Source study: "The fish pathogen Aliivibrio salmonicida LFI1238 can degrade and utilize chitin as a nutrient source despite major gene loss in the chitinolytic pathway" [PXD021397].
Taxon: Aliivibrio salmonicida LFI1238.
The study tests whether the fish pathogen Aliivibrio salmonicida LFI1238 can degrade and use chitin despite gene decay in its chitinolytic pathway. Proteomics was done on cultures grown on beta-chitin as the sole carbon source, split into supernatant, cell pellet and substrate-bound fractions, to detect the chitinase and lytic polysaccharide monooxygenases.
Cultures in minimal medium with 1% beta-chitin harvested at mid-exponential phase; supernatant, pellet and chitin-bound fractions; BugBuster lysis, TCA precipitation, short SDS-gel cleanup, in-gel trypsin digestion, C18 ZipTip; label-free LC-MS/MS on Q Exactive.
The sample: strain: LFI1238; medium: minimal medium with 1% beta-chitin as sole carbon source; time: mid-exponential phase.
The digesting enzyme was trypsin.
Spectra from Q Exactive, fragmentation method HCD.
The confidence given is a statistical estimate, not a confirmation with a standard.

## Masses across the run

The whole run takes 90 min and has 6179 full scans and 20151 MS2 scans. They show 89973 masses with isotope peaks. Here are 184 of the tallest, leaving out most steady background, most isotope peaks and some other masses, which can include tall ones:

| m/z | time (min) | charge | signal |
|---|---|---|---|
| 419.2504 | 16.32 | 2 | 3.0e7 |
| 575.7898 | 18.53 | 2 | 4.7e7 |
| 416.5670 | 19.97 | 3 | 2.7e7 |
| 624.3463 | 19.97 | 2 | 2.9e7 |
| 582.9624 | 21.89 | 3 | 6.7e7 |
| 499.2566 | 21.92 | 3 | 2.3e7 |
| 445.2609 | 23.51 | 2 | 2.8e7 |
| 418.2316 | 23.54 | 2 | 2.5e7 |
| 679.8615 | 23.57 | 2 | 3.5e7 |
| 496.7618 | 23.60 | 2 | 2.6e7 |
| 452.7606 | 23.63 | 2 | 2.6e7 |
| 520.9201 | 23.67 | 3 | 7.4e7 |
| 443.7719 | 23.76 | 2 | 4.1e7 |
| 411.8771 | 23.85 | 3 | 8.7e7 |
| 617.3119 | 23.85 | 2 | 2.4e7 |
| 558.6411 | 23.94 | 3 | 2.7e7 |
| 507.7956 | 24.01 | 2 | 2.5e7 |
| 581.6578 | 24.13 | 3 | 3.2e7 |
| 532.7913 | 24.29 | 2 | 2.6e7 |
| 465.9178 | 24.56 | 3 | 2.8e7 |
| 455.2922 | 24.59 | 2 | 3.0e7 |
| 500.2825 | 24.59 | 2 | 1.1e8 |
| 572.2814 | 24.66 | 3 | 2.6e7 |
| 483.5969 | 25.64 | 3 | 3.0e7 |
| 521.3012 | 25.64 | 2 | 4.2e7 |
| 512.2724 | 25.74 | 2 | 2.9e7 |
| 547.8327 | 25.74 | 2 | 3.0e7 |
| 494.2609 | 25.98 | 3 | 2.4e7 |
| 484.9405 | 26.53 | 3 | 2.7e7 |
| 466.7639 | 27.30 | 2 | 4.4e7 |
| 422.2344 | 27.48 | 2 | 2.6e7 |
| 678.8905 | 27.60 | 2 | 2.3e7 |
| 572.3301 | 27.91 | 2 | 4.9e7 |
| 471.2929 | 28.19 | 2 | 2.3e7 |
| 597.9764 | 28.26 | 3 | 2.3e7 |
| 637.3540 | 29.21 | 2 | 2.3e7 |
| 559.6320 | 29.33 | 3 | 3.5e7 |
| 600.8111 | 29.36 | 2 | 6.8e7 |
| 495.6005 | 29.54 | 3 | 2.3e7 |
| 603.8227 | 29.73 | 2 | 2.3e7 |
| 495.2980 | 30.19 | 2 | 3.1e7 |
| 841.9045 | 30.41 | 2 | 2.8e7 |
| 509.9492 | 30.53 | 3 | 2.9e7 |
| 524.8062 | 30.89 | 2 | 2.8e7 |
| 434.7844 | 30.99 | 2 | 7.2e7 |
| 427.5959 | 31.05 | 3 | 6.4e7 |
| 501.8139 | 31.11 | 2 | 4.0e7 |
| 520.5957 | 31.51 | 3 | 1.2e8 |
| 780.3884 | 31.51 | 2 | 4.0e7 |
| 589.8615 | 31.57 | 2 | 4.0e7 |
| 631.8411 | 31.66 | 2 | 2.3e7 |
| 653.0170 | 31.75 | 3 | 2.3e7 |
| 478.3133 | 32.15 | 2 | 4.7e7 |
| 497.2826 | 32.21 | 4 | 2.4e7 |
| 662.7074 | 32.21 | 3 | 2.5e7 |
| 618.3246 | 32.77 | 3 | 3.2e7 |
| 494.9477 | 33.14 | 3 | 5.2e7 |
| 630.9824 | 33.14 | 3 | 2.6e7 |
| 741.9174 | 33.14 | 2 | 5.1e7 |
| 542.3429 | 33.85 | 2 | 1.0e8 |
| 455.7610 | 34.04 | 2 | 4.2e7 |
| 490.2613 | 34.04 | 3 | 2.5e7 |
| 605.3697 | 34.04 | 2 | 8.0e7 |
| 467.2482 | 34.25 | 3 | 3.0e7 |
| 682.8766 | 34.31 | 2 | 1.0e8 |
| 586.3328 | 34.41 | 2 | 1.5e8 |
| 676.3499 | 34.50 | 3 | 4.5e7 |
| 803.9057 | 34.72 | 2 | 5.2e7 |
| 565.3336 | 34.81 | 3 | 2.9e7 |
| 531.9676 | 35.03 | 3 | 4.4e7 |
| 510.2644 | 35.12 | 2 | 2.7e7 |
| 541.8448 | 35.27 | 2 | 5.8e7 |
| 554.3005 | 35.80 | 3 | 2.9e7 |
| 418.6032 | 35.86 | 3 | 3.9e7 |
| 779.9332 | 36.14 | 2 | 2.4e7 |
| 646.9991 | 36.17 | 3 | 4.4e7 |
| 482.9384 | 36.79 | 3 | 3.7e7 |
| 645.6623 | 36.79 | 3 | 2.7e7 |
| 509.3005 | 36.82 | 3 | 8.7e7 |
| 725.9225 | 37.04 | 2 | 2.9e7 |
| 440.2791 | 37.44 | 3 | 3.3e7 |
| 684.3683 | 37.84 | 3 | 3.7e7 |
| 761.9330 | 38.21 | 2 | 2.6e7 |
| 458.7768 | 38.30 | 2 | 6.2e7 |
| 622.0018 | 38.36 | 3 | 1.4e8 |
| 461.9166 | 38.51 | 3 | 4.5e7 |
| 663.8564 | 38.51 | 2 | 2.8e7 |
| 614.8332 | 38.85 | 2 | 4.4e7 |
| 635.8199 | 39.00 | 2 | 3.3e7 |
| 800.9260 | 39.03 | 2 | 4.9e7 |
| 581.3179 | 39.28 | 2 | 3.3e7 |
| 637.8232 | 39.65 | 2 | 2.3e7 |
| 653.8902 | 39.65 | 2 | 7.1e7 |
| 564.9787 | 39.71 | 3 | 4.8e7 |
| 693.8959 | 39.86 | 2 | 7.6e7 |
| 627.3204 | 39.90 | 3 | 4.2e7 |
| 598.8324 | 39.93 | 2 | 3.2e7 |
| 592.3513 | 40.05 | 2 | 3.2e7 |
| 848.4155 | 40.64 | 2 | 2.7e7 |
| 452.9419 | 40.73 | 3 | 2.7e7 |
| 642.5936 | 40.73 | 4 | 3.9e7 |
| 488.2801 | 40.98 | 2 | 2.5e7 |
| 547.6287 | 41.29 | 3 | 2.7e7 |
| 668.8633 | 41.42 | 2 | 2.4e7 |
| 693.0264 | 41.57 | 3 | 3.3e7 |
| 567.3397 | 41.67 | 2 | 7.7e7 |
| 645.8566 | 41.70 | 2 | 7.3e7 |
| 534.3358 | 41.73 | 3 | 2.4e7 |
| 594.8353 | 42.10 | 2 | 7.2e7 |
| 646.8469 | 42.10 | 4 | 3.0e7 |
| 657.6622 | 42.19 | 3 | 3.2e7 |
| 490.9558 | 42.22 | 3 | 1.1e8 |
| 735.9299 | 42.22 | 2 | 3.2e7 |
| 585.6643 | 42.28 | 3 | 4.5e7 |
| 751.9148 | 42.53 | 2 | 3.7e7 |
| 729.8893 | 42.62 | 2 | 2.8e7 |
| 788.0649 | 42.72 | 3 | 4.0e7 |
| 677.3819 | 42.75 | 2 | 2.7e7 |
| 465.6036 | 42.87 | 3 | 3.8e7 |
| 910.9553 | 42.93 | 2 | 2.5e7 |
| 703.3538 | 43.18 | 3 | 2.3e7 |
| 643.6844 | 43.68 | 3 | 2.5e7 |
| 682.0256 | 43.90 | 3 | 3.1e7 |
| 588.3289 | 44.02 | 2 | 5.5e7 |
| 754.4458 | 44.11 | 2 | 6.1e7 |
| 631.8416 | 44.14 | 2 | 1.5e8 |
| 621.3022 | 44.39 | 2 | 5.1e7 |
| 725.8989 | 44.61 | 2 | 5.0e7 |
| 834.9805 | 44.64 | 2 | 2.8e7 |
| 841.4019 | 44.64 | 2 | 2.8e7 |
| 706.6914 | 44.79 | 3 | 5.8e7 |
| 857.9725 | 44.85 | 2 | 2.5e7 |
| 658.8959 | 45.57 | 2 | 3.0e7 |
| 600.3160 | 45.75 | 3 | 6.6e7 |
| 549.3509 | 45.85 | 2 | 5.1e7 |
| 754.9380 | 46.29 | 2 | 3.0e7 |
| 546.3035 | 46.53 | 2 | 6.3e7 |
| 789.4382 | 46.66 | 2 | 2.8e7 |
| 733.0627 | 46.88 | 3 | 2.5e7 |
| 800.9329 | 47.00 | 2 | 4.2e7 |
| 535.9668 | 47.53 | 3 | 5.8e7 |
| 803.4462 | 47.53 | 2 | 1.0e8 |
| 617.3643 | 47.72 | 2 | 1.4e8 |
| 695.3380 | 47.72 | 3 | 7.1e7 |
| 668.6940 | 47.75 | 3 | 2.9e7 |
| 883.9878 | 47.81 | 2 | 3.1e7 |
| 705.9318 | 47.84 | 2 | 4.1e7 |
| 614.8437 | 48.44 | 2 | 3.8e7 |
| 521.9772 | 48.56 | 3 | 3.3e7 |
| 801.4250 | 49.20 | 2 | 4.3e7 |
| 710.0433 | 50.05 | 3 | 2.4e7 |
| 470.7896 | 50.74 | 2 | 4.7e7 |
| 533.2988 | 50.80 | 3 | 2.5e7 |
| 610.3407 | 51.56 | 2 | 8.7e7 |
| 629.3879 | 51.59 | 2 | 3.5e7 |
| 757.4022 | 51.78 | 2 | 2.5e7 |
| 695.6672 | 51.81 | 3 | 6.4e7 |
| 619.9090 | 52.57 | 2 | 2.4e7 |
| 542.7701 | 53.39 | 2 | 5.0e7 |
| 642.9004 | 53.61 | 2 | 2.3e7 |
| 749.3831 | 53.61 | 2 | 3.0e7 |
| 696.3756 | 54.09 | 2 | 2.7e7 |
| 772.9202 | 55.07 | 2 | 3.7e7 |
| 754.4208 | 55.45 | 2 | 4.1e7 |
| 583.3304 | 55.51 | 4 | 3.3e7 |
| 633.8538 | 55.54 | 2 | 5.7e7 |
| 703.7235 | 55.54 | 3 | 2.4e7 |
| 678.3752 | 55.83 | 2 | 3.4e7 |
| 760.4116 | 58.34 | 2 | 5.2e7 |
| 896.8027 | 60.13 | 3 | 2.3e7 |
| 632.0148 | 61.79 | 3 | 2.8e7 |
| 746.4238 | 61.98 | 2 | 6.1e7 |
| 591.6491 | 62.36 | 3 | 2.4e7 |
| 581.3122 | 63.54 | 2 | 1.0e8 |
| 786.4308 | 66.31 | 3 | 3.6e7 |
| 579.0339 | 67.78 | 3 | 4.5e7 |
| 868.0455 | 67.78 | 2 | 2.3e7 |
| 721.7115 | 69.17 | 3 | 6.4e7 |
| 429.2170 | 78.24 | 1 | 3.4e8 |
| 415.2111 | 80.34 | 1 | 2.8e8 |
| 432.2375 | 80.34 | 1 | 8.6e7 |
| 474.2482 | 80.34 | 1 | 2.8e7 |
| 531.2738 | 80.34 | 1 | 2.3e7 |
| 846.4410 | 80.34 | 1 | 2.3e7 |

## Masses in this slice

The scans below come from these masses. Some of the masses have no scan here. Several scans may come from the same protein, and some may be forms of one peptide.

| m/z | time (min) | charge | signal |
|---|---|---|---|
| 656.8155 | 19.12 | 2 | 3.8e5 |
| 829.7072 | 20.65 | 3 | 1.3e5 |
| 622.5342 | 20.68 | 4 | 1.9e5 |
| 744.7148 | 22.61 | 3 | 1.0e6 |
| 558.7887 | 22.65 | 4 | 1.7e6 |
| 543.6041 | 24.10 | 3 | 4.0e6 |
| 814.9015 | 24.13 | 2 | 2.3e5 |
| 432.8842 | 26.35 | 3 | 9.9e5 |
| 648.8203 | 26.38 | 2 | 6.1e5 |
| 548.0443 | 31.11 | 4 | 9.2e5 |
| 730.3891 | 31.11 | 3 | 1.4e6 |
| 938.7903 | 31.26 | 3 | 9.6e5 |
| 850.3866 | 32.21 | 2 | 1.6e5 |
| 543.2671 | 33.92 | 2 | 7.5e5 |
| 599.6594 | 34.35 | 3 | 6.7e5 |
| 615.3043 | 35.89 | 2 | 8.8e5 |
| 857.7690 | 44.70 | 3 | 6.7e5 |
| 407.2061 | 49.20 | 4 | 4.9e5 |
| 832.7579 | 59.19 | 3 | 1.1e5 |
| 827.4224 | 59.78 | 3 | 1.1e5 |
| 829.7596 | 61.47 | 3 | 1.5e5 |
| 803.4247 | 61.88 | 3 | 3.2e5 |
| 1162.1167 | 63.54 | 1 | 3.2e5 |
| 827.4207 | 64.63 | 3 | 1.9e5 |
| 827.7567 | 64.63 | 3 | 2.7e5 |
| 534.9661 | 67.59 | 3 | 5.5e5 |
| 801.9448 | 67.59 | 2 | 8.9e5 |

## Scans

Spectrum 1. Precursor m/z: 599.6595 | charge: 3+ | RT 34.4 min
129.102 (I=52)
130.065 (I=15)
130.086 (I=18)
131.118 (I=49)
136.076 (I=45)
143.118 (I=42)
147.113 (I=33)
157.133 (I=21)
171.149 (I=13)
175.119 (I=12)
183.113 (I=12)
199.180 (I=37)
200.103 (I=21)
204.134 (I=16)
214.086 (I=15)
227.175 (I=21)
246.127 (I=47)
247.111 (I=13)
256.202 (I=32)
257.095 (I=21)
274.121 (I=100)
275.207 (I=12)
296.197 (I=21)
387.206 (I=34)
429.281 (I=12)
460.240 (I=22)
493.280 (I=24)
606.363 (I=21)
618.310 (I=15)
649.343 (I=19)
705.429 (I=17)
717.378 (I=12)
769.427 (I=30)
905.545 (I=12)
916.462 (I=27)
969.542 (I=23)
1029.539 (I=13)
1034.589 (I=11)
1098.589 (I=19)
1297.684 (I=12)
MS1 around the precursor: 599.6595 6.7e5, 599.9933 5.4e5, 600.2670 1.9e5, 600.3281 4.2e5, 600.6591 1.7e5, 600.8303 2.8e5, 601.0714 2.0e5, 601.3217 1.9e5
Top candidate: LC[Carbamidomethyl]LIAQESLYIAM[Oxidation]KK
Estimated probability: 99%
Could also be: n/a
Peaks accounted for:
y1: 147.11
y2: 275.21
y4: 493.28
y5: 606.36
y6: 769.43
y8: 969.54
y9: 1098.59
y11: 1297.68
y11^2: 649.34
b2: 274.12
b3: 387.21
y1-H2O: 129.10
y1-NH3: 130.09
y4-CH4SO: 429.28
y6-CH4SO: 705.43
y8-CH4SO: 905.55
y9-CH4SO: 1034.59
a2: 246.13
internal-LI-CO: 199.18
internal-AQ: 200.10
internal-LI: 227.18
Y immonium: 136.08

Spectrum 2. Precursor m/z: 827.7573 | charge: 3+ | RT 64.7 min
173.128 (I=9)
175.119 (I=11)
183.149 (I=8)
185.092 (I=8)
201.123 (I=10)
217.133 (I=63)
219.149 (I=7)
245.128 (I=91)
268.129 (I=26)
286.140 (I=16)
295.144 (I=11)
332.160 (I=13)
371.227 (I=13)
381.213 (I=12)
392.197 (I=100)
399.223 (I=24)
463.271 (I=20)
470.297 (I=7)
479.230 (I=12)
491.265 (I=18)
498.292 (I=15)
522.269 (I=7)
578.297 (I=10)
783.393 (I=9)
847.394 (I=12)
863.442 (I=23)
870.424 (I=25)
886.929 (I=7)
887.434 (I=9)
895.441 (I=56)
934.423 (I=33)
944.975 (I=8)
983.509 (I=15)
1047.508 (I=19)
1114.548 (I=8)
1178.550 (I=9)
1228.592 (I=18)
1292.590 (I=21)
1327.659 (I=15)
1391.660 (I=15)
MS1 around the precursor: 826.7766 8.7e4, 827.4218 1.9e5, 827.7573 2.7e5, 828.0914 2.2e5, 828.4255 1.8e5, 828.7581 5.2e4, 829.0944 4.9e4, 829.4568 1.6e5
Top candidate: ISPFFVPSTIVNMISGHMSIM[Oxidation]R picked at isotope +1
Estimated probability: 90%
Could also be: ISPFFVPSTIVNMISGHM[Oxidation]SIMR picked at isotope +1 10%
These differ only in where the modification sits.
Fragments explained for the leading candidate:
y1: 175.12
y4: 522.27
y7: 847.39
y8: 934.42
y9: 1047.51
y10: 1178.55
y11: 1292.59
y12: 1391.66
y16^2: 895.44
y17^2: 944.98
b2: 201.12
y7-CH4SO: 783.39
y8-CH4SO: 870.42
y9-CH4SO: 983.51
y10-CH4SO: 1114.55
y11-CH4SO: 1228.59
y12-CH4SO: 1327.66
y16-CH4SO^2: 863.44
y16-NH3^2: 886.93
a2: 173.13
internal-PST-H2O: 268.13
internal-PST: 286.14
internal-SPF: 332.16
internal-PFF: 392.20
internal-PSTI: 399.22
internal-SPFF: 479.23
internal-PFFV: 491.27
internal-PSTIV: 498.29
y16-NH3^2+i: 887.43

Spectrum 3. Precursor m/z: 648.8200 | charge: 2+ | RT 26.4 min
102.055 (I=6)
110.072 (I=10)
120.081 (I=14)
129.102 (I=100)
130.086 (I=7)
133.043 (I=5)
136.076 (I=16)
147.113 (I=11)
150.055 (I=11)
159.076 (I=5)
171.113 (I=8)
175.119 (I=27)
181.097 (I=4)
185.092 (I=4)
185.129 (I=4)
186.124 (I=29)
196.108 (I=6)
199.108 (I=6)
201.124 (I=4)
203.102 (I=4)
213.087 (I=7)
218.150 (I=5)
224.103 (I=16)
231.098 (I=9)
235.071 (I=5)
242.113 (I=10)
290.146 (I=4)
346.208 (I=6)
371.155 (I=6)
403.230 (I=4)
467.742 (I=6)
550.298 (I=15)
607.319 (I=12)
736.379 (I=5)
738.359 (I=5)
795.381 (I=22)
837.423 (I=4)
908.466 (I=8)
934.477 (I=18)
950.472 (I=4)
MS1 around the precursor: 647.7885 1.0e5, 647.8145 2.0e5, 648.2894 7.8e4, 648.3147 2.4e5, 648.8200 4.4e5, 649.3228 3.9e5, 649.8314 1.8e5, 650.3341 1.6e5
Top candidate: ASTELGMGGFGAAK
Estimated probability: 99%
Could also be: n/a
Peaks accounted for:
y1: 147.11
y2: 218.15
y4: 346.21
y6: 550.30
y7: 607.32
y8: 738.36
y9: 795.38
y10: 908.47
b2: 159.08
y1-H2O: 129.10
y1-NH3: 130.09
y2-NH3: 201.12
b3-H2O: 242.11
b4-H2O: 371.16
E immonium: 102.06
F immonium: 120.08

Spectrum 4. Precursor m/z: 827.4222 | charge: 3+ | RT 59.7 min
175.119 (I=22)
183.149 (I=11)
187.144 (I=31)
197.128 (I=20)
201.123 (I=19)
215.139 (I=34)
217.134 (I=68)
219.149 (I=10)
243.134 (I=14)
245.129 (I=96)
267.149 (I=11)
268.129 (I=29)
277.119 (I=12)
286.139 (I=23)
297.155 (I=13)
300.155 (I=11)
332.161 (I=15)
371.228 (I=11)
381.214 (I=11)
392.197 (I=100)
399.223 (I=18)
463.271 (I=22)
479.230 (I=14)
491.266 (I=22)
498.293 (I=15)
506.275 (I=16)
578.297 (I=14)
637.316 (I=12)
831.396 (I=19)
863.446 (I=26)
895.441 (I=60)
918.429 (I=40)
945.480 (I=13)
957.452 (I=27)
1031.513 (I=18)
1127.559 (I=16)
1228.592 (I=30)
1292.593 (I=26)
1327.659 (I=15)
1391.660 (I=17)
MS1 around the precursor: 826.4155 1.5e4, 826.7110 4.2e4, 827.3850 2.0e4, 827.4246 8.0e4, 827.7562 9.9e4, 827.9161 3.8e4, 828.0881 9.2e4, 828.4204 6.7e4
Top candidate: ISPFFVPSTIVNM[Oxidation]ISGHMSIMR
Estimated probability: 90%
Could also be: n/a
Peaks accounted for:
y1: 175.12
y4: 506.28
y5: 637.32
y7: 831.40
y8: 918.43
y9: 1031.51
y11: 1292.59
y12: 1391.66
y16^2: 895.44
b2: 201.12
y4-NH3^2: 245.13
y11-CH4SO: 1228.59
y12-CH4SO: 1327.66
y16-CH4SO^2: 863.45
internal-PST-H2O: 268.13
internal-PST: 286.14
internal-SPF: 332.16
internal-PFF: 392.20
internal-PSTI: 399.22
internal-SPFF: 479.23
internal-PFFV: 491.27
internal-PSTIV: 498.29

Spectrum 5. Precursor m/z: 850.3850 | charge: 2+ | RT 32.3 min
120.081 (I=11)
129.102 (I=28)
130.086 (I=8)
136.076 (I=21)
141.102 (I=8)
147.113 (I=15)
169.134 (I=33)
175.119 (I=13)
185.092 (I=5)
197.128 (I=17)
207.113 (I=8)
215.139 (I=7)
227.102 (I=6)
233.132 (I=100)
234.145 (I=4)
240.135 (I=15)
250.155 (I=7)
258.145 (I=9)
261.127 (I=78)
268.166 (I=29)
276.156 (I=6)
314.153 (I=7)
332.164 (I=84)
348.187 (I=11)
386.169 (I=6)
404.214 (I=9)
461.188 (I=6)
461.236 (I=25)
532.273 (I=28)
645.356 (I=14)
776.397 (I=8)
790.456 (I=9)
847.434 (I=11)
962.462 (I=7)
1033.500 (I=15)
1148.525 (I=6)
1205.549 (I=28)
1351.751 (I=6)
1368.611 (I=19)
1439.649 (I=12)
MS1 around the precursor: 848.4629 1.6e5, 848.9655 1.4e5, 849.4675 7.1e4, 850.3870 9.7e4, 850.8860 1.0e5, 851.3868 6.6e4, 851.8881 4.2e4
Top candidate: M[Oxidation]IAYGDADAMLAGGAEK
Estimated probability: 99%
Could also be: n/a
Peaks accounted for:
y1: 147.11
y2: 276.16
y4: 404.21
y5: 461.24
y6: 532.27
y7: 645.36
y8: 776.40
y9: 847.43
y10: 962.46
y11: 1033.50
y12: 1148.53
y13: 1205.55
y14: 1368.61
y15: 1439.65
b2: 261.13
b3: 332.16
y1-H2O: 129.10
y1-NH3: 130.09
y2-H2O: 258.15
b2-CH4SO: 197.13
b3-CH4SO: 268.17
b3-H2O: 314.15
a2: 233.13
Y immonium: 136.08

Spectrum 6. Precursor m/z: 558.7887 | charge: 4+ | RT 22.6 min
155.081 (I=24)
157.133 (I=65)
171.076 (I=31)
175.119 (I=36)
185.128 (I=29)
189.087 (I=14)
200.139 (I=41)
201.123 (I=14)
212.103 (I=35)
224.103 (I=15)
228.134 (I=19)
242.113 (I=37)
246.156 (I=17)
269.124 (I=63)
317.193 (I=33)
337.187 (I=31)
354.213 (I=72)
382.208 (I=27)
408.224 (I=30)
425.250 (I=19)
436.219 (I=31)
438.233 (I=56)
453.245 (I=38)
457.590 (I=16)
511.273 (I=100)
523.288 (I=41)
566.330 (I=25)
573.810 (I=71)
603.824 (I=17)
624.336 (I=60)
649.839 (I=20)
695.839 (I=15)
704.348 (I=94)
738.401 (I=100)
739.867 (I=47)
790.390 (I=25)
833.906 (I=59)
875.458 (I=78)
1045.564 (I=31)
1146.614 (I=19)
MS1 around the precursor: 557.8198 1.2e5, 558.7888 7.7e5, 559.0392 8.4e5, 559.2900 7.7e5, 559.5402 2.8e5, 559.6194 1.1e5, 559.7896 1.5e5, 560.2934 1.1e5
Top candidate: GPNIAISTAC[Carbamidomethyl]TTGLHNIGHAAR
Estimated probability: 99%
Could also be: n/a
Peaks accounted for:
y1: 175.12
y2: 246.16
y3: 317.19
y5: 511.27
y7: 738.40
y8: 875.46
y8^2: 438.23
y10: 1045.56
y10^2: 523.29
y11: 1146.61
y11^2: 573.81
y12^2: 624.34
y13^2: 704.35
y14^2: 739.87
y15^2: 790.39
y16^2: 833.91
b2: 155.08
b3: 269.12
b4: 382.21
b5: 453.25
b6: 566.33
y13-NH3^2: 695.84
b5-NH3: 436.22
a4: 354.21
a5: 425.25
internal-IA-CO: 157.13
internal-ST-H2O: 171.08
internal-IA: 185.13
internal-ST: 189.09
internal-NI-CO: 200.14
internal-IS: 201.12
internal-PN: 212.10
internal-NI: 228.13

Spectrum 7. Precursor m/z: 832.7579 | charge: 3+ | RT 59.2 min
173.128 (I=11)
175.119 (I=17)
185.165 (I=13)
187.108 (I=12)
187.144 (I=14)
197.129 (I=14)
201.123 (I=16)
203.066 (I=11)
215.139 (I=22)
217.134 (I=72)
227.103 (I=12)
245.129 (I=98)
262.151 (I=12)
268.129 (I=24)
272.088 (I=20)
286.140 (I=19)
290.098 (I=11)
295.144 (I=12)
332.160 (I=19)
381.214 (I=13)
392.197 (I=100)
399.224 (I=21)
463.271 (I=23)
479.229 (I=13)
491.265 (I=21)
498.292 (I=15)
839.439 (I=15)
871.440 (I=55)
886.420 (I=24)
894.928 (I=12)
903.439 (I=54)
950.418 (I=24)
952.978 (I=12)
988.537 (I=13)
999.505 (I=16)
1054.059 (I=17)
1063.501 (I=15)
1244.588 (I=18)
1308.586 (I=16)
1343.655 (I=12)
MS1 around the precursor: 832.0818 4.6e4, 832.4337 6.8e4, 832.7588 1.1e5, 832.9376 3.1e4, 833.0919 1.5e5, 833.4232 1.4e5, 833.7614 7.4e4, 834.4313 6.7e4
Relative to scan 4, the neutral mass is about 16.01 Da heavier. Shared peaks include scan 4's b2 and y1. Moved by the same mass, divided by the ion's charge: that scan's y11 to 1308.59, y16^2 to 903.44.
Top candidate: ISPFFVPSTIVNMISGHM[Oxidation]SIM[Oxidation]R
Estimated probability: 90%
Could also be: n/a
Peaks accounted for:
y1: 175.12
y8: 950.42
y9: 1063.50
y11: 1308.59
y16^2: 903.44
y17^2: 952.98
b2: 201.12
y8-CH4SO: 886.42
y9-CH4SO: 999.51
y11-CH4SO: 1244.59
y12-CH4SO: 1343.66
y16-CH4SO^2: 871.44
y16-NH3^2: 894.93
a2: 173.13

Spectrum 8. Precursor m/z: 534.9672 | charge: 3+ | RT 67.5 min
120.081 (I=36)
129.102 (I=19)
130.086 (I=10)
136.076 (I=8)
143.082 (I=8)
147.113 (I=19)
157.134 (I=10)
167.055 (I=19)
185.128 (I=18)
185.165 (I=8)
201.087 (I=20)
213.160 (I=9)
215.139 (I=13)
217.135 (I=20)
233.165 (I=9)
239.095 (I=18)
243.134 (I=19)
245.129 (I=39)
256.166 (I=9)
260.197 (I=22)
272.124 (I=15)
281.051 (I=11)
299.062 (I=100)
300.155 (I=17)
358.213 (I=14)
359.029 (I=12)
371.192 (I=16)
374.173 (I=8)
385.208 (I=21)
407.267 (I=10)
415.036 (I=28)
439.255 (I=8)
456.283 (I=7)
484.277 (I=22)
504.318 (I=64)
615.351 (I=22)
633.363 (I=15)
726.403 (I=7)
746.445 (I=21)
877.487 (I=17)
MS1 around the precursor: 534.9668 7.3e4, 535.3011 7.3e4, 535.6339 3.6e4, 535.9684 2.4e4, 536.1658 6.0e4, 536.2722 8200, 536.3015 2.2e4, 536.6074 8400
Top candidate: LAAEVLEMIEPFIK
Estimated probability: 99%
Could also be: n/a
Peaks accounted for:
y1: 147.11
y2: 260.20
y3: 407.27
y4: 504.32
y5: 633.36
y6: 746.45
y7: 877.49
b2: 185.13
b3: 256.17
b4: 385.21
b5: 484.28
b7: 726.40
y1-H2O: 129.10
y1-NH3: 130.09
y5-H2O: 615.35
a2: 157.13
a5: 456.28
internal-AA: 143.08
internal-VL-CO: 185.17
internal-AE: 201.09
internal-VL: 213.16
internal-LE-CO: 215.14
internal-PF-CO: 217.14
internal-LE: 243.13
internal-PF: 245.13
internal-AAE: 272.12
internal-AEV: 300.16
internal-PFI: 358.21
internal-AAEV: 371.19
internal-LEM: 374.17
F immonium: 120.08

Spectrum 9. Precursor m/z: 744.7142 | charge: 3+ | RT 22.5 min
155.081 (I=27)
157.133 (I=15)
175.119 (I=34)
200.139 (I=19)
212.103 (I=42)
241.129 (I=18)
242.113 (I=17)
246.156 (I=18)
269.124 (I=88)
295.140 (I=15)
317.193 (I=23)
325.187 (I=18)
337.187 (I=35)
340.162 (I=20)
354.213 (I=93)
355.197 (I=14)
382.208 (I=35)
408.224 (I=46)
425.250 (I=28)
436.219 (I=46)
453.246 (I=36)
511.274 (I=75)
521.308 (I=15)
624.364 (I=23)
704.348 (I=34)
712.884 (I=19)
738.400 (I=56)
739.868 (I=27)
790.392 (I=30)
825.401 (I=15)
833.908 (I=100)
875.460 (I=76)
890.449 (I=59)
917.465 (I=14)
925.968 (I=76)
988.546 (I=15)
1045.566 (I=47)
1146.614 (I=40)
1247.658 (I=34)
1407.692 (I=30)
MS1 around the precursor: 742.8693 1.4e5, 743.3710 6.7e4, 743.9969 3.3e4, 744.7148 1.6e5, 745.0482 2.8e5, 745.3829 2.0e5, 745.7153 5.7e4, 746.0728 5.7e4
Same neutral mass as scan 6, at another charge and at about the same time. Recurring here: scan 6's y7, y8, y10, y11, y13^2, y14^2, y15^2 and y16^2.
Top candidate: GPNIAISTAC[Carbamidomethyl]TTGLHNIGHAAR
Estimated probability: 99%
Could also be: n/a
Peaks accounted for:
y1: 175.12
y2: 246.16
y3: 317.19
y5: 511.27
y7: 738.40
y8: 875.46
y9: 988.55
y10: 1045.57
y11: 1146.61
y12: 1247.66
y13: 1407.69
y13^2: 704.35
y14^2: 739.87
y15^2: 790.39
y16^2: 833.91
y17^2: 890.45
y18^2: 925.97
b2: 155.08
b3: 269.12
b4: 382.21
b5: 453.25
y16-NH3^2: 825.40
b5-NH3: 436.22
a3: 241.13
a4: 354.21
a5: 425.25
internal-PN: 212.10
internal-PNI: 325.19

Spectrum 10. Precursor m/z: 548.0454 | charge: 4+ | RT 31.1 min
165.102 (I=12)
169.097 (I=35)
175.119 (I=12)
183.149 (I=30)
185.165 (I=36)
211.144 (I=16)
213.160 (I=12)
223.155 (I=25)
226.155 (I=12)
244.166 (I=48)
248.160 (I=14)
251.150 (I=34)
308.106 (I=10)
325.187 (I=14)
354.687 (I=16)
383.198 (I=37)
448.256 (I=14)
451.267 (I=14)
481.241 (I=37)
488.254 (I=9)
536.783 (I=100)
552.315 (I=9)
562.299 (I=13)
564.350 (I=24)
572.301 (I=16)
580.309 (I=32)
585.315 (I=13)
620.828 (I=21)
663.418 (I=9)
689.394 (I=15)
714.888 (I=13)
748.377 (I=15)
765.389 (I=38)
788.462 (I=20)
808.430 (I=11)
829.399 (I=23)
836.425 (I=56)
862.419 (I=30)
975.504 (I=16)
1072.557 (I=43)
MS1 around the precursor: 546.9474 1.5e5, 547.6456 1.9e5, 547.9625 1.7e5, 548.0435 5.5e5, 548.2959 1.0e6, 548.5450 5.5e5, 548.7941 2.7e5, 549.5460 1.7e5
Top candidate: HITEVQGAIPAPLNYHGFPK
Estimated probability: 99%
Could also be: n/a
Peaks accounted for:
y2: 244.17
y4: 448.26
y5: 585.32
y6: 748.38
y7: 862.42
y8: 975.50
y8^2: 488.25
y9: 1072.56
y9^2: 536.78
y10^2: 572.30
y11^2: 620.83
b2: 251.15
b4: 481.24
b5: 580.31
b6^2: 354.69
b7: 765.39
b7^2: 383.20
b8: 836.43
y2-H2O: 226.16
b5-H2O: 562.30
a2: 223.16
a5: 552.32
a8: 808.43
internal-PA: 169.10
internal-IP-CO: 183.15
internal-IP: 211.14
internal-PLN: 325.19

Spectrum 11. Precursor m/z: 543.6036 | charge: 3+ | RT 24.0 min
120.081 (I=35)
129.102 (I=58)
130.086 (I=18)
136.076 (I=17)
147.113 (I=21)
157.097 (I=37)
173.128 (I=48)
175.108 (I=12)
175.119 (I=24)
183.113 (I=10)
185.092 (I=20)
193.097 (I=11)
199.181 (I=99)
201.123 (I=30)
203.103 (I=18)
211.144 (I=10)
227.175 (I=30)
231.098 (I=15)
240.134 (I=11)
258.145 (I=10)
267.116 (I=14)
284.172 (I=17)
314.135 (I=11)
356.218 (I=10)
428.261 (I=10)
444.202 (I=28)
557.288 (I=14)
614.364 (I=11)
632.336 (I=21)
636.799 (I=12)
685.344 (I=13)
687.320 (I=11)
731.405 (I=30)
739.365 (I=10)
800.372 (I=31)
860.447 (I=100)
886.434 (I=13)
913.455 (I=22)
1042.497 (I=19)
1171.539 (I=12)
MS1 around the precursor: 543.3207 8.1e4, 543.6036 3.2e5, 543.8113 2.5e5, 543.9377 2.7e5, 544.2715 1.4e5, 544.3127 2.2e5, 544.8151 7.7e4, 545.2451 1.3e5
Top candidate: VGVTTEELDQIC[Carbamidomethyl]HK
Estimated probability: 99%
Could also be: n/a
Peaks accounted for:
y1: 147.11
y2: 284.17
y3: 444.20
y4: 557.29
y5: 685.34
y6: 800.37
y7: 913.46
y8: 1042.50
y9: 1171.54
y10^2: 636.80
y11^2: 687.32
b2: 157.10
y1-NH3: 130.09
a2: 129.10
internal-GVT-H2O: 240.13
internal-GVT: 258.15
Likely also present: LIEVNETIR (2+, m/z 543.81): y1 175.12, b2 227.18, b3 356.22, y5 632.34, y6 731.41, y7 860.45

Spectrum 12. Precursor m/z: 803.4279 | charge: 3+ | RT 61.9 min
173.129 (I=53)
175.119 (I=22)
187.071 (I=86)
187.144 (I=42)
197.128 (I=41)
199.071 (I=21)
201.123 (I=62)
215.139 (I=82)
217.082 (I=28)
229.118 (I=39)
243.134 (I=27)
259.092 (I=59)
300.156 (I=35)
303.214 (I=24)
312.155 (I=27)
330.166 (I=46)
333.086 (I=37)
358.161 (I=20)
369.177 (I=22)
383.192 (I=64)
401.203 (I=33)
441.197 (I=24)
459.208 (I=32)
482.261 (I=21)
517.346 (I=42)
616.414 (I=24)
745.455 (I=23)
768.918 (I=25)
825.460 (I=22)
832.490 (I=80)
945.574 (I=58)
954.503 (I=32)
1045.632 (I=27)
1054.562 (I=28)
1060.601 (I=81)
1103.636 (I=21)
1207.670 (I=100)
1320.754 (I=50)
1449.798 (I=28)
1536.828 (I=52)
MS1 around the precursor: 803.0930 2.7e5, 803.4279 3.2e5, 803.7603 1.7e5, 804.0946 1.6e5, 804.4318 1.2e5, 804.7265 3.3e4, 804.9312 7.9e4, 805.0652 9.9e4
Top candidate: unassigned

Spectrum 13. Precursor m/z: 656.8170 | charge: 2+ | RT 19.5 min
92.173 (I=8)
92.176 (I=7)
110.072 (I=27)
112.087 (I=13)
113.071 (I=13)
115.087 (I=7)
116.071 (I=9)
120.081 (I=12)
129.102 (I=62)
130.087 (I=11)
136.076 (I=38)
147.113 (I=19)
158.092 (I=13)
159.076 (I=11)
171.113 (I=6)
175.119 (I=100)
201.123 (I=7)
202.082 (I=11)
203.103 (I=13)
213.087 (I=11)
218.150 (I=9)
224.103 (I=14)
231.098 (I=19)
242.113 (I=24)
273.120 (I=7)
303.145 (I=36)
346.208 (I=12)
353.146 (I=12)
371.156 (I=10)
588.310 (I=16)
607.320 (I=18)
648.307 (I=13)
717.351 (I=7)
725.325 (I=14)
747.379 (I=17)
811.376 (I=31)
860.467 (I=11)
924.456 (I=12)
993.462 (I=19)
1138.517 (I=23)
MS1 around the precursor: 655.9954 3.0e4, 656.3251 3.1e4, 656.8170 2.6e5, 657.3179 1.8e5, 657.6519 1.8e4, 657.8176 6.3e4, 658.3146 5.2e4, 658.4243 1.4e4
Compared with scan 3, this peptide measures about 15.99 Da heavier. The peaks in common include that scan's b2, y1, y2, y4 and y7. Moved by the same mass: scan 3's y9 to 811.38, y10 to 924.46.
Top candidate: ASTELGM[Oxidation]GGFGAAK
Estimated probability: 99%
Could also be: n/a
Peaks accounted for:
y1: 147.11
y2: 218.15
y4: 346.21
y7: 607.32
y9: 811.38
y10: 924.46
b2: 159.08
y1-H2O: 129.10
y1-NH3: 130.09
y2-NH3: 201.12
y9-CH4SO: 747.38
y10-CH4SO: 860.47
b3-H2O: 242.11
b4-H2O: 371.16
F immonium: 120.08

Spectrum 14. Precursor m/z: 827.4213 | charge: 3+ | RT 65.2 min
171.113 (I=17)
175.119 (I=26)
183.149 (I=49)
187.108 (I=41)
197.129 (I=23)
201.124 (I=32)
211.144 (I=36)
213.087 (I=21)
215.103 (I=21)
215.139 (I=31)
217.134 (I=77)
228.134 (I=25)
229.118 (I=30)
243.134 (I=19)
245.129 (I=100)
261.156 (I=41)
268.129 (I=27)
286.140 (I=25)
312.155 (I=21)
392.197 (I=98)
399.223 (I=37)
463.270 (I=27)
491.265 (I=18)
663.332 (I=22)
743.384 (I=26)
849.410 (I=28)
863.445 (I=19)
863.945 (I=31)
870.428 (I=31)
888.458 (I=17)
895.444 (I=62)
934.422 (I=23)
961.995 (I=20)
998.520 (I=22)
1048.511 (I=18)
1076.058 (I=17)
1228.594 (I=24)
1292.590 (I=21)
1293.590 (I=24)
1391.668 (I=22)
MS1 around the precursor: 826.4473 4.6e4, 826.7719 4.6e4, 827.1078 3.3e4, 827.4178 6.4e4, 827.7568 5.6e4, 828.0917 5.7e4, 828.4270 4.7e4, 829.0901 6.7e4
The same precursor as scan 4, but 5 min later. A modification may sit on another residue here, which would move the fragments between the two sites. Recurring here: scan 4's b2, y1, y11, y12 and y16^2.
Top candidate: ISPFFVPSTIVNMISGHM[Oxidation]SIMR
Estimated probability: 60%
Could also be: ISPFFVPSTIVNMISGHMSIM[Oxidation]R 30%
These differ only in where the modification sits.
Fragments explained for the leading candidate:
y1: 175.12
y8: 934.42
y11: 1292.59
y12: 1391.67
y16^2: 895.44
b2: 201.12
y4-NH3^2: 245.13
y8-CH4SO: 870.43
y11-CH4SO: 1228.59
y16-CH4SO^2: 863.45
internal-PST-H2O: 268.13
internal-PST: 286.14
internal-PFF: 392.20
internal-PSTI: 399.22
internal-PFFV: 491.27
y16-CH4SO^2+i: 863.95
y11+i: 1293.59

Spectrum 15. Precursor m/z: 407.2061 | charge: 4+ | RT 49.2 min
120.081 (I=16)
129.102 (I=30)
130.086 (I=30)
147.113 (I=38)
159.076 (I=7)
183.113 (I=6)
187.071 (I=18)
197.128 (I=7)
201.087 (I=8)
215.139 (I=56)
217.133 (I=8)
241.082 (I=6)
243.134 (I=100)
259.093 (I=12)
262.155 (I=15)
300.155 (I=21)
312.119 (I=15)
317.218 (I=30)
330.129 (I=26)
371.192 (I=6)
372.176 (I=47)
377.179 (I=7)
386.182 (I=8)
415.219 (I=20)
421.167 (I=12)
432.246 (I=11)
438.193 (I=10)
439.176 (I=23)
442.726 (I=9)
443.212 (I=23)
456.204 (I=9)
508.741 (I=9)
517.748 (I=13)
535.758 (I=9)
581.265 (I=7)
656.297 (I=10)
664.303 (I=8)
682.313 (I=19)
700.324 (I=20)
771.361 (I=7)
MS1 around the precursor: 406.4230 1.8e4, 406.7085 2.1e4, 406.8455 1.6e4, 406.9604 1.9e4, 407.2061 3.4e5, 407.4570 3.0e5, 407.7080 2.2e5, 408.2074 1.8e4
Top candidate: Q[Deamidated]GIPHFQAWQDGLK
Estimated probability: 60%
Could also be: n/a
Peaks accounted for:
y1: 147.11
y3: 317.22
y4: 432.25
b2: 187.07
b3: 300.16
y1-H2O: 129.10
y1-NH3: 130.09
y4-NH3: 415.22
b6-NH3: 664.30
a2: 159.08
internal-QAW: 386.18
F immonium: 120.08

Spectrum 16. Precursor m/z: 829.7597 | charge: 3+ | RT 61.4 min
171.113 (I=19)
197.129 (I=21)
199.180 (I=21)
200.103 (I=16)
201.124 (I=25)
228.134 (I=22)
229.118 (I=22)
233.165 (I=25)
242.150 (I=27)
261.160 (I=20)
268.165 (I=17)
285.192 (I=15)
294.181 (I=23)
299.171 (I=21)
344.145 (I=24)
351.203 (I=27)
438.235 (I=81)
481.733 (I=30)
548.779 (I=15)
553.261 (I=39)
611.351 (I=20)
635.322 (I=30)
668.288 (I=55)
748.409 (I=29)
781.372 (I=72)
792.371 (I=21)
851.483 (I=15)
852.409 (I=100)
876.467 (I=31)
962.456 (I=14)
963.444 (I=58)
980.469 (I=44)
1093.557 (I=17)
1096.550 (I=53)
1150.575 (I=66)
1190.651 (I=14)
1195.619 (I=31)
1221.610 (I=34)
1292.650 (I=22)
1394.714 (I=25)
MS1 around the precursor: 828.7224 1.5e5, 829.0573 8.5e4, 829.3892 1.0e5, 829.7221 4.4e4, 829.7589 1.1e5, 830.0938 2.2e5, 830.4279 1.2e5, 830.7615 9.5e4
Top candidate: KMDLFIQYGVAAGIQALDDSGFK
Estimated probability: 99%
Could also be: n/a
Peaks accounted for:
y2: 294.18
y3: 351.20
y4: 438.24
y5: 553.26
y6: 668.29
y7: 781.37
y8: 852.41
y9: 980.47
y10: 1093.56
y11: 1150.58
y12: 1221.61
y13: 1292.65
b5: 635.32
b6: 748.41
b7: 876.47
b9: 1096.55
b9^2: 548.78
b10: 1195.62
b13: 1394.71
y9-H2O: 962.46
y9-NH3: 963.44
y9-H2O^2: 481.73
internal-VA: 171.11
internal-QA: 200.10
internal-DL-CO: 201.12
internal-GVA: 228.13
internal-DL: 229.12
internal-LF-CO: 233.17
internal-IQ: 242.15
internal-LF: 261.16
internal-GIQ: 299.17
internal-LDD: 344.15

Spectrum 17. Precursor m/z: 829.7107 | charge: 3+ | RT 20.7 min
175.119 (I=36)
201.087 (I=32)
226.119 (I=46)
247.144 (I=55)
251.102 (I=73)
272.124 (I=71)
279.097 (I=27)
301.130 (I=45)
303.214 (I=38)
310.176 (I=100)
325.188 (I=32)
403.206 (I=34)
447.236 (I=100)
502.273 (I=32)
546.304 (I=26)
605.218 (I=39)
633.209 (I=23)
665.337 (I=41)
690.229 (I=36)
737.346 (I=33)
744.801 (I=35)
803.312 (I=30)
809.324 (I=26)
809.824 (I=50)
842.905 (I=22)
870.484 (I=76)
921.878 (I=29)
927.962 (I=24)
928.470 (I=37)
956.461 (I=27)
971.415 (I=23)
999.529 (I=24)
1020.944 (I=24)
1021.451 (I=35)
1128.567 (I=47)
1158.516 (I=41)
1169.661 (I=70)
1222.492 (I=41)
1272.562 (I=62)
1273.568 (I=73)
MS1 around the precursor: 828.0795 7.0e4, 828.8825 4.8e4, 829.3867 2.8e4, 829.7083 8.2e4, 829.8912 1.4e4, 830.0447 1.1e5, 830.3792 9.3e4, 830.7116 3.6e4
Top candidate: DYC[Carbamidomethyl]GHGIGSQFHEEPQVVHYK
Estimated probability: 99%
Could also be: n/a
Peaks accounted for:
y2: 310.18
y3: 447.24
y4: 546.30
y7: 870.48
y8: 999.53
y9: 1128.57
y14^2: 842.91
y16^2: 927.96
b2: 279.10
b5: 633.21
b6: 690.23
b7: 803.31
b11: 1222.49
b13^2: 744.80
b14^2: 809.32
b16^2: 921.88
b17^2: 971.42
b18^2: 1020.94
a2: 251.10
internal-PQ: 226.12
internal-HY: 301.13
internal-PQV: 325.19
b14^2+i: 809.82
y16^2+i: 928.47
b18^2+i: 1021.45
Likely also present: EAAINSDQYYVNNR (2+, m/z 828.88): y1 175.12, b2 201.09, b3 272.12, y3 403.21, y4 502.27, y5 665.34, y7 956.46, y9 1158.52, y10 1272.56

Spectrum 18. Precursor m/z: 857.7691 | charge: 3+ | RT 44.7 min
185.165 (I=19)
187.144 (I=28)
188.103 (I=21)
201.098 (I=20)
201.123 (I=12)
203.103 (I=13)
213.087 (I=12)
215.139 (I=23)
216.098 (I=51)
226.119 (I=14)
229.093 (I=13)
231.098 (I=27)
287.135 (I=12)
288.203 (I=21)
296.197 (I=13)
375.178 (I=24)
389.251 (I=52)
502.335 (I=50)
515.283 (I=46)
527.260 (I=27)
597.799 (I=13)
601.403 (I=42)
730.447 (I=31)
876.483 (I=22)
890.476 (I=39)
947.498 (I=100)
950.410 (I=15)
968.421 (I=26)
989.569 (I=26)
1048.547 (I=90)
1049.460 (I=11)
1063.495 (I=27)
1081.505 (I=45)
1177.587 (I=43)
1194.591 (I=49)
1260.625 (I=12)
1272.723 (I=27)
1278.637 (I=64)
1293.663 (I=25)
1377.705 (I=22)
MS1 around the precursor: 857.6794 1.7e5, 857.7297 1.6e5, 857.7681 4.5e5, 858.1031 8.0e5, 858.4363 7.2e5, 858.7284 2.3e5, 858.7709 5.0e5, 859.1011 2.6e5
Top candidate: NTAQWEHTILVTETGC[Carbamidomethyl]EVLTLR
Estimated probability: 99%
Could also be: n/a
Peaks accounted for:
y2: 288.20
y3: 389.25
y4: 502.34
y5: 601.40
y6: 730.45
y7: 890.48
y8: 947.50
y9: 1048.55
y10: 1177.59
y11: 1278.64
y12: 1377.71
b2: 216.10
b3: 287.14
b8: 968.42
b9: 1081.51
b10: 1194.59
b10^2: 597.80
b11: 1293.66
y11-H2O: 1260.63
b8-H2O: 950.41
b9-H2O: 1063.50
a2: 188.10
internal-VT: 201.12
internal-TE-CO: 203.10
internal-TE-H2O: 213.09
internal-TE: 231.10
Likely also present: TLNNPSVIFTLPAEAK (2+, m/z 857.97): b2 215.14, y5 515.28, y8 876.48, y9 989.57, y12 1272.72

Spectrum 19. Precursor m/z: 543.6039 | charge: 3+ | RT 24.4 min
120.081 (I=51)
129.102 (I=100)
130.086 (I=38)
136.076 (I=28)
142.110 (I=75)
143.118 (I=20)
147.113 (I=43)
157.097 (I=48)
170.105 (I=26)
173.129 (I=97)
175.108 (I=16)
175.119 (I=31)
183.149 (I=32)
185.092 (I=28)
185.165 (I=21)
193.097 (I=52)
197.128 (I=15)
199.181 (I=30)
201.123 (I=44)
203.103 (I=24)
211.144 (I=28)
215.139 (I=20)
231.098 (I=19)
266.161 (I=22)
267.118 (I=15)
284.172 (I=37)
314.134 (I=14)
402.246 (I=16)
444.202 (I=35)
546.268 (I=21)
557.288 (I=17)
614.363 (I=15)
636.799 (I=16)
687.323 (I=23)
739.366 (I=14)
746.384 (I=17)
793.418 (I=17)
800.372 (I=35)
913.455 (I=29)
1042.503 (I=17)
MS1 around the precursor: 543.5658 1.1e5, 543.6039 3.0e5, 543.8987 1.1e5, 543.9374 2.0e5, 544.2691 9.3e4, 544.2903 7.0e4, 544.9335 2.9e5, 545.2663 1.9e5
Same precursor as scan 11 and at about the same time. The peaks in common include scan 11's y2, y3, y4, y6, y7, y8, y10^2 and y11^2.
Top candidate: VGVTTEELDQIC[Carbamidomethyl]HK
Estimated probability: 99%
Could also be: n/a
Peaks accounted for:
y1: 147.11
y2: 284.17
y3: 444.20
y4: 557.29
y6: 800.37
y7: 913.46
y8: 1042.50
y10^2: 636.80
y11^2: 687.32
b2: 157.10
y1-NH3: 130.09
y2-H2O: 266.16
a2: 129.10

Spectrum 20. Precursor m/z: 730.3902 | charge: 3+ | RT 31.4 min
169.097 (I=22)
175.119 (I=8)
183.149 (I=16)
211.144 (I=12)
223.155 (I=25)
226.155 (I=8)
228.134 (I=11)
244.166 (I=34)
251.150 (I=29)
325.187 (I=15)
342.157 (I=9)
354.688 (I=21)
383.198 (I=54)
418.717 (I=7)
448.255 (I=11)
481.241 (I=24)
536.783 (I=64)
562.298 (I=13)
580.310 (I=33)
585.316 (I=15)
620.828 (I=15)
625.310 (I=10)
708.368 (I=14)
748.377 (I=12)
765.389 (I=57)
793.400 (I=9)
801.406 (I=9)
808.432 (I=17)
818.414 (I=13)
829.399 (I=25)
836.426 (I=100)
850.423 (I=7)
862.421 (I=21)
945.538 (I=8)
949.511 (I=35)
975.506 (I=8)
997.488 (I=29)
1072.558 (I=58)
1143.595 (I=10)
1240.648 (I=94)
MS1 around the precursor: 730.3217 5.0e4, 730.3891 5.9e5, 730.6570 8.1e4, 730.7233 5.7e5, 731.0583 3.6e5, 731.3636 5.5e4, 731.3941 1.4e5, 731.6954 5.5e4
The same neutral mass as scan 10, in a different charge state and at about the same time. Shared peaks include scan 10's y4, y5, y6, y7, y8, y9, y9^2 and y11^2.
Top candidate: HITEVQGAIPAPLNYHGFPK
Estimated probability: 99%
Could also be: n/a
Peaks accounted for:
y2: 244.17
y4: 448.26
y5: 585.32
y6: 748.38
y7: 862.42
y8: 975.51
y9: 1072.56
y9^2: 536.78
y10: 1143.60
y11: 1240.65
y11^2: 620.83
b2: 251.15
b4: 481.24
b5: 580.31
b6: 708.37
b6^2: 354.69
b7: 765.39
b7^2: 383.20
b8: 836.43
b8^2: 418.72
b9: 949.51
y2-H2O: 226.16
b5-H2O: 562.30
b8-H2O: 818.41
a2: 223.16
a8: 808.43
internal-PA: 169.10
internal-IP-CO: 183.15
internal-IP: 211.14
internal-VQ: 228.13
internal-PLN: 325.19
internal-HGF: 342.16
internal-PLNYH: 625.31

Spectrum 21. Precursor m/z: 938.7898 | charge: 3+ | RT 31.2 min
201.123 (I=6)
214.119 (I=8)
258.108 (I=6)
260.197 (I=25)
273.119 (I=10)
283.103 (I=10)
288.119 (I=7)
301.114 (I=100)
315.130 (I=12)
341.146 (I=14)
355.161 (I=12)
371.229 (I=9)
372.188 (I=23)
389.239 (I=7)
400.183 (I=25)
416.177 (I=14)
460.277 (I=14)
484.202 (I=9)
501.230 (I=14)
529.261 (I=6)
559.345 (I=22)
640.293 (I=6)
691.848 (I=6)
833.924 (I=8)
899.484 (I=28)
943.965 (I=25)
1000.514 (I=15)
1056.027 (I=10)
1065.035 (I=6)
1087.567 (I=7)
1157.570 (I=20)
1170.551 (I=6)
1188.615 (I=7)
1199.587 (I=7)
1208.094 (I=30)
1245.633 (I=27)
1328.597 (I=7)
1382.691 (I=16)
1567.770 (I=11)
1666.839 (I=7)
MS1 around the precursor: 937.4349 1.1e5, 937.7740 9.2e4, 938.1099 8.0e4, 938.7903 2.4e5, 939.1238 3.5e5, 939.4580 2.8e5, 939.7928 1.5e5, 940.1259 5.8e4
Top candidate: DANVTGEQIGYVNAHGTSTPAGDVAEIK
Estimated probability: 99%
Could also be: n/a
Peaks accounted for:
y2: 260.20
y3: 389.24
y4: 460.28
y5: 559.35
y9: 899.48
y11: 1087.57
y12: 1188.62
y13: 1245.63
y14: 1382.69
y14^2: 691.85
y16: 1567.77
y17: 1666.84
y17^2: 833.92
y19^2: 943.97
y23^2: 1157.57
y24^2: 1208.09
b3: 301.11
b4: 400.18
b5: 501.23
y3-H2O: 371.23
y21-NH3^2: 1056.03
y24-NH3^2: 1199.59
b3-H2O: 283.10
b5-NH3: 484.20
a3: 273.12
a4: 372.19
internal-VT: 201.12
internal-NV: 214.12
internal-EQ: 258.11
internal-TGE: 288.12
internal-GEQ: 315.13
internal-PAGD: 341.15
internal-TGEQ: 416.18

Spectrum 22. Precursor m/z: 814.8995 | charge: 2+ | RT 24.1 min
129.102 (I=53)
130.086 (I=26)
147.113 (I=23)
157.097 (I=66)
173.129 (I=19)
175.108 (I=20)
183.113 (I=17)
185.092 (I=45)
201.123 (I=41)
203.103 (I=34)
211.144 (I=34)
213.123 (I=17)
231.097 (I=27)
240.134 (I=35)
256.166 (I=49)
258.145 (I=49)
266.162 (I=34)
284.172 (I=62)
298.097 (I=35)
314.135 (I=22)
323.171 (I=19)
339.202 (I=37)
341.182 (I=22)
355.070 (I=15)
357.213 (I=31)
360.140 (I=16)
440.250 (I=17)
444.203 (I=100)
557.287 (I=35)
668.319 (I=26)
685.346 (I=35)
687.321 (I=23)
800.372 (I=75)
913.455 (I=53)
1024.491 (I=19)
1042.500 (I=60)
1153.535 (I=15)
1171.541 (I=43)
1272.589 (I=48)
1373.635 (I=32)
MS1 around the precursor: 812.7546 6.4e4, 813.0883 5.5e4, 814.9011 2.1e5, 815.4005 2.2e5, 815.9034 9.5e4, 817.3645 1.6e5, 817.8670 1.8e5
The same neutral mass as scan 11, in a different charge state and at about the same time. The peaks in common include scan 11's y3, y4, y5, y6, y7, y8, y9 and y11^2.
Top candidate: VGVTTEELDQIC[Carbamidomethyl]HK
Estimated probability: 99%
Could also be: n/a
Peaks accounted for:
y1: 147.11
y2: 284.17
y3: 444.20
y4: 557.29
y5: 685.35
y6: 800.37
y7: 913.46
y8: 1042.50
y9: 1171.54
y10: 1272.59
y11: 1373.64
y11^2: 687.32
b2: 157.10
b3: 256.17
b4: 357.21
y1-NH3: 130.09
y2-H2O: 266.16
y5-NH3: 668.32
y8-H2O: 1024.49
y9-H2O: 1153.54
b4-H2O: 339.20
b5-H2O: 440.25
a2: 129.10
internal-VT-CO: 173.13
internal-TT-CO: 175.11
internal-VT-H2O: 183.11
internal-TT-H2O: 185.09
internal-VT: 201.12
internal-TT: 203.10
internal-TE: 231.10
internal-GVT-H2O: 240.13
internal-GVT: 258.15
internal-C[Carbamidomethyl]H: 298.10
internal-TEE: 360.14

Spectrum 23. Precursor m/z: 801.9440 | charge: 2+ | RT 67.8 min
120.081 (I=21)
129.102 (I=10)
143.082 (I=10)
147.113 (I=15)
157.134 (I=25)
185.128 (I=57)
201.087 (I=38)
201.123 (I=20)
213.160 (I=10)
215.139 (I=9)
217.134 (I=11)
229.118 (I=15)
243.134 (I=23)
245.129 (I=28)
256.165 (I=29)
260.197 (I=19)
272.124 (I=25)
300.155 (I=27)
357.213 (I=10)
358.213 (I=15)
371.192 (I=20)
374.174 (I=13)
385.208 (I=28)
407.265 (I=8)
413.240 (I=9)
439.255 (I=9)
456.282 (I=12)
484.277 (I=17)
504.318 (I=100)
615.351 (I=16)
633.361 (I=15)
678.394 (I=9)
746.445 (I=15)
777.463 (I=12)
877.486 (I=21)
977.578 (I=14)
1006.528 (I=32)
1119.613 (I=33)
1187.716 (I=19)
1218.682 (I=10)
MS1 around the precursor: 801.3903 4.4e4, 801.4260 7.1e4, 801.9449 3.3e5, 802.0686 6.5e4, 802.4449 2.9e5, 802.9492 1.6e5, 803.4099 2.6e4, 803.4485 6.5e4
The same neutral mass as scan 8, in a different charge state and at about the same time. Shared peaks include that scan's b5, y1, y2, y3, y4, y5, y6 and y7.
Top candidate: LAAEVLEMIEPFIK
Estimated probability: 99%
Could also be: n/a
Peaks accounted for:
y1: 147.11
y2: 260.20
y3: 407.27
y4: 504.32
y5: 633.36
y6: 746.45
y7: 877.49
y8: 1006.53
y9: 1119.61
y10: 1218.68
b2: 185.13
b3: 256.17
b4: 385.21
b5: 484.28
y1-H2O: 129.10
y5-H2O: 615.35
a2: 157.13
a4: 357.21
a5: 456.28
internal-AA: 143.08
internal-AE: 201.09
internal-VL: 213.16
internal-LE-CO: 215.14
internal-PF-CO: 217.13
internal-LE: 243.13
internal-PF: 245.13
internal-AAE: 272.12
internal-AEV: 300.16
internal-PFI: 358.21
internal-AAEV: 371.19
internal-LEM: 374.17
internal-AEVL: 413.24
F immonium: 120.08
Likely also present: EVTSPLSLVITAFAR (2+, m/z 802.45): b2 229.12, y6 678.39, y7 777.46, y9 977.58, y11 1187.72

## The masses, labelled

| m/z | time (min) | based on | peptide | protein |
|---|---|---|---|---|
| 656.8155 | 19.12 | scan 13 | ASTELGM[Oxidation]GGFGAAK | fabF |
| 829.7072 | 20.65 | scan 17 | DYC[Carbamidomethyl]GHGIGSQFHEEPQVVHYK | map |
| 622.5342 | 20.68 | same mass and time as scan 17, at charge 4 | DYC[Carbamidomethyl]GHGIGSQFHEEPQVVHYK | map |
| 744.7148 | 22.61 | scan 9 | GPNIAISTAC[Carbamidomethyl]TTGLHNIGHAAR | fabF |
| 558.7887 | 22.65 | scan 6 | GPNIAISTAC[Carbamidomethyl]TTGLHNIGHAAR | fabF |
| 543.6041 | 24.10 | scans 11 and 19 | VGVTTEELDQIC[Carbamidomethyl]HK | map |
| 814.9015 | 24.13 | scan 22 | VGVTTEELDQIC[Carbamidomethyl]HK | map |
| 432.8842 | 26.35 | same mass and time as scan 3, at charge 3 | ASTELGMGGFGAAK | fabF |
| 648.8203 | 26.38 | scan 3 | ASTELGMGGFGAAK | fabF |
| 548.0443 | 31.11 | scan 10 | HITEVQGAIPAPLNYHGFPK | map |
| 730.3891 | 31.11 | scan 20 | HITEVQGAIPAPLNYHGFPK | map |
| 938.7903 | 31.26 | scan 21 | DANVTGEQIGYVNAHGTSTPAGDVAEIK | fabF |
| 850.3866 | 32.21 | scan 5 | M[Oxidation]IAYGDADAMLAGGAEK | fabF |
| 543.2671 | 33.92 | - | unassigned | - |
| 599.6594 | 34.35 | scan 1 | LC[Carbamidomethyl]LIAQESLYIAM[Oxidation]KK | map |
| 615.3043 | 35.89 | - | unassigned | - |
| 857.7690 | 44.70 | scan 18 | NTAQWEHTILVTETGC[Carbamidomethyl]EVLTLR | map |
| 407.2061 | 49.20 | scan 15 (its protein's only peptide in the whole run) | Q[Deamidated]GIPHFQAWQDGLK (uncertain) | chb, if the peptide is right (rests on one peptide) |
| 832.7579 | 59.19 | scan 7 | ISPFFVPSTIVNMISGHM[Oxidation]SIM[Oxidation]R | fabF |
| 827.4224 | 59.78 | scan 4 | ISPFFVPSTIVNM[Oxidation]ISGHMSIMR | fabF |
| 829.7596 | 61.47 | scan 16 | KMDLFIQYGVAAGIQALDDSGFK | fabF |
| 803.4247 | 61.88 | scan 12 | unassigned | - |
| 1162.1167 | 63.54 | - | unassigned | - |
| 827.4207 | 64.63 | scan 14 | ISPFFVPSTIVNMISGHM[Oxidation]SIMR (site uncertain) | fabF |
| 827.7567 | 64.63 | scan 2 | ISPFFVPSTIVNMISGHMSIM[Oxidation]R picked at isotope +1 (site uncertain) | fabF |
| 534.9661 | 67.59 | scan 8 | LAAEVLEMIEPFIK | map |
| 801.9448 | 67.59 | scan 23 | LAAEVLEMIEPFIK | map |

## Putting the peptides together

- Scans 1, 8, 10, 11, 17, 18, 19, 20, 22 and 23: 6 peptides of Methionine aminopeptidase (map, B6EK58). These scans cover residues 20-67, 135-149, 179-199 and 242-263 of its 275 residues.
- Scans 2, 3, 4, 5, 6, 7, 9, 13, 14, 16 and 21: 6 peptides of 3-oxoacyl-[acyl-carrier-protein] synthase 2 (fabF, B6EJ01). These scans cover residues 70-92, 130-151, 155-207 and 290-317 of its 413 residues.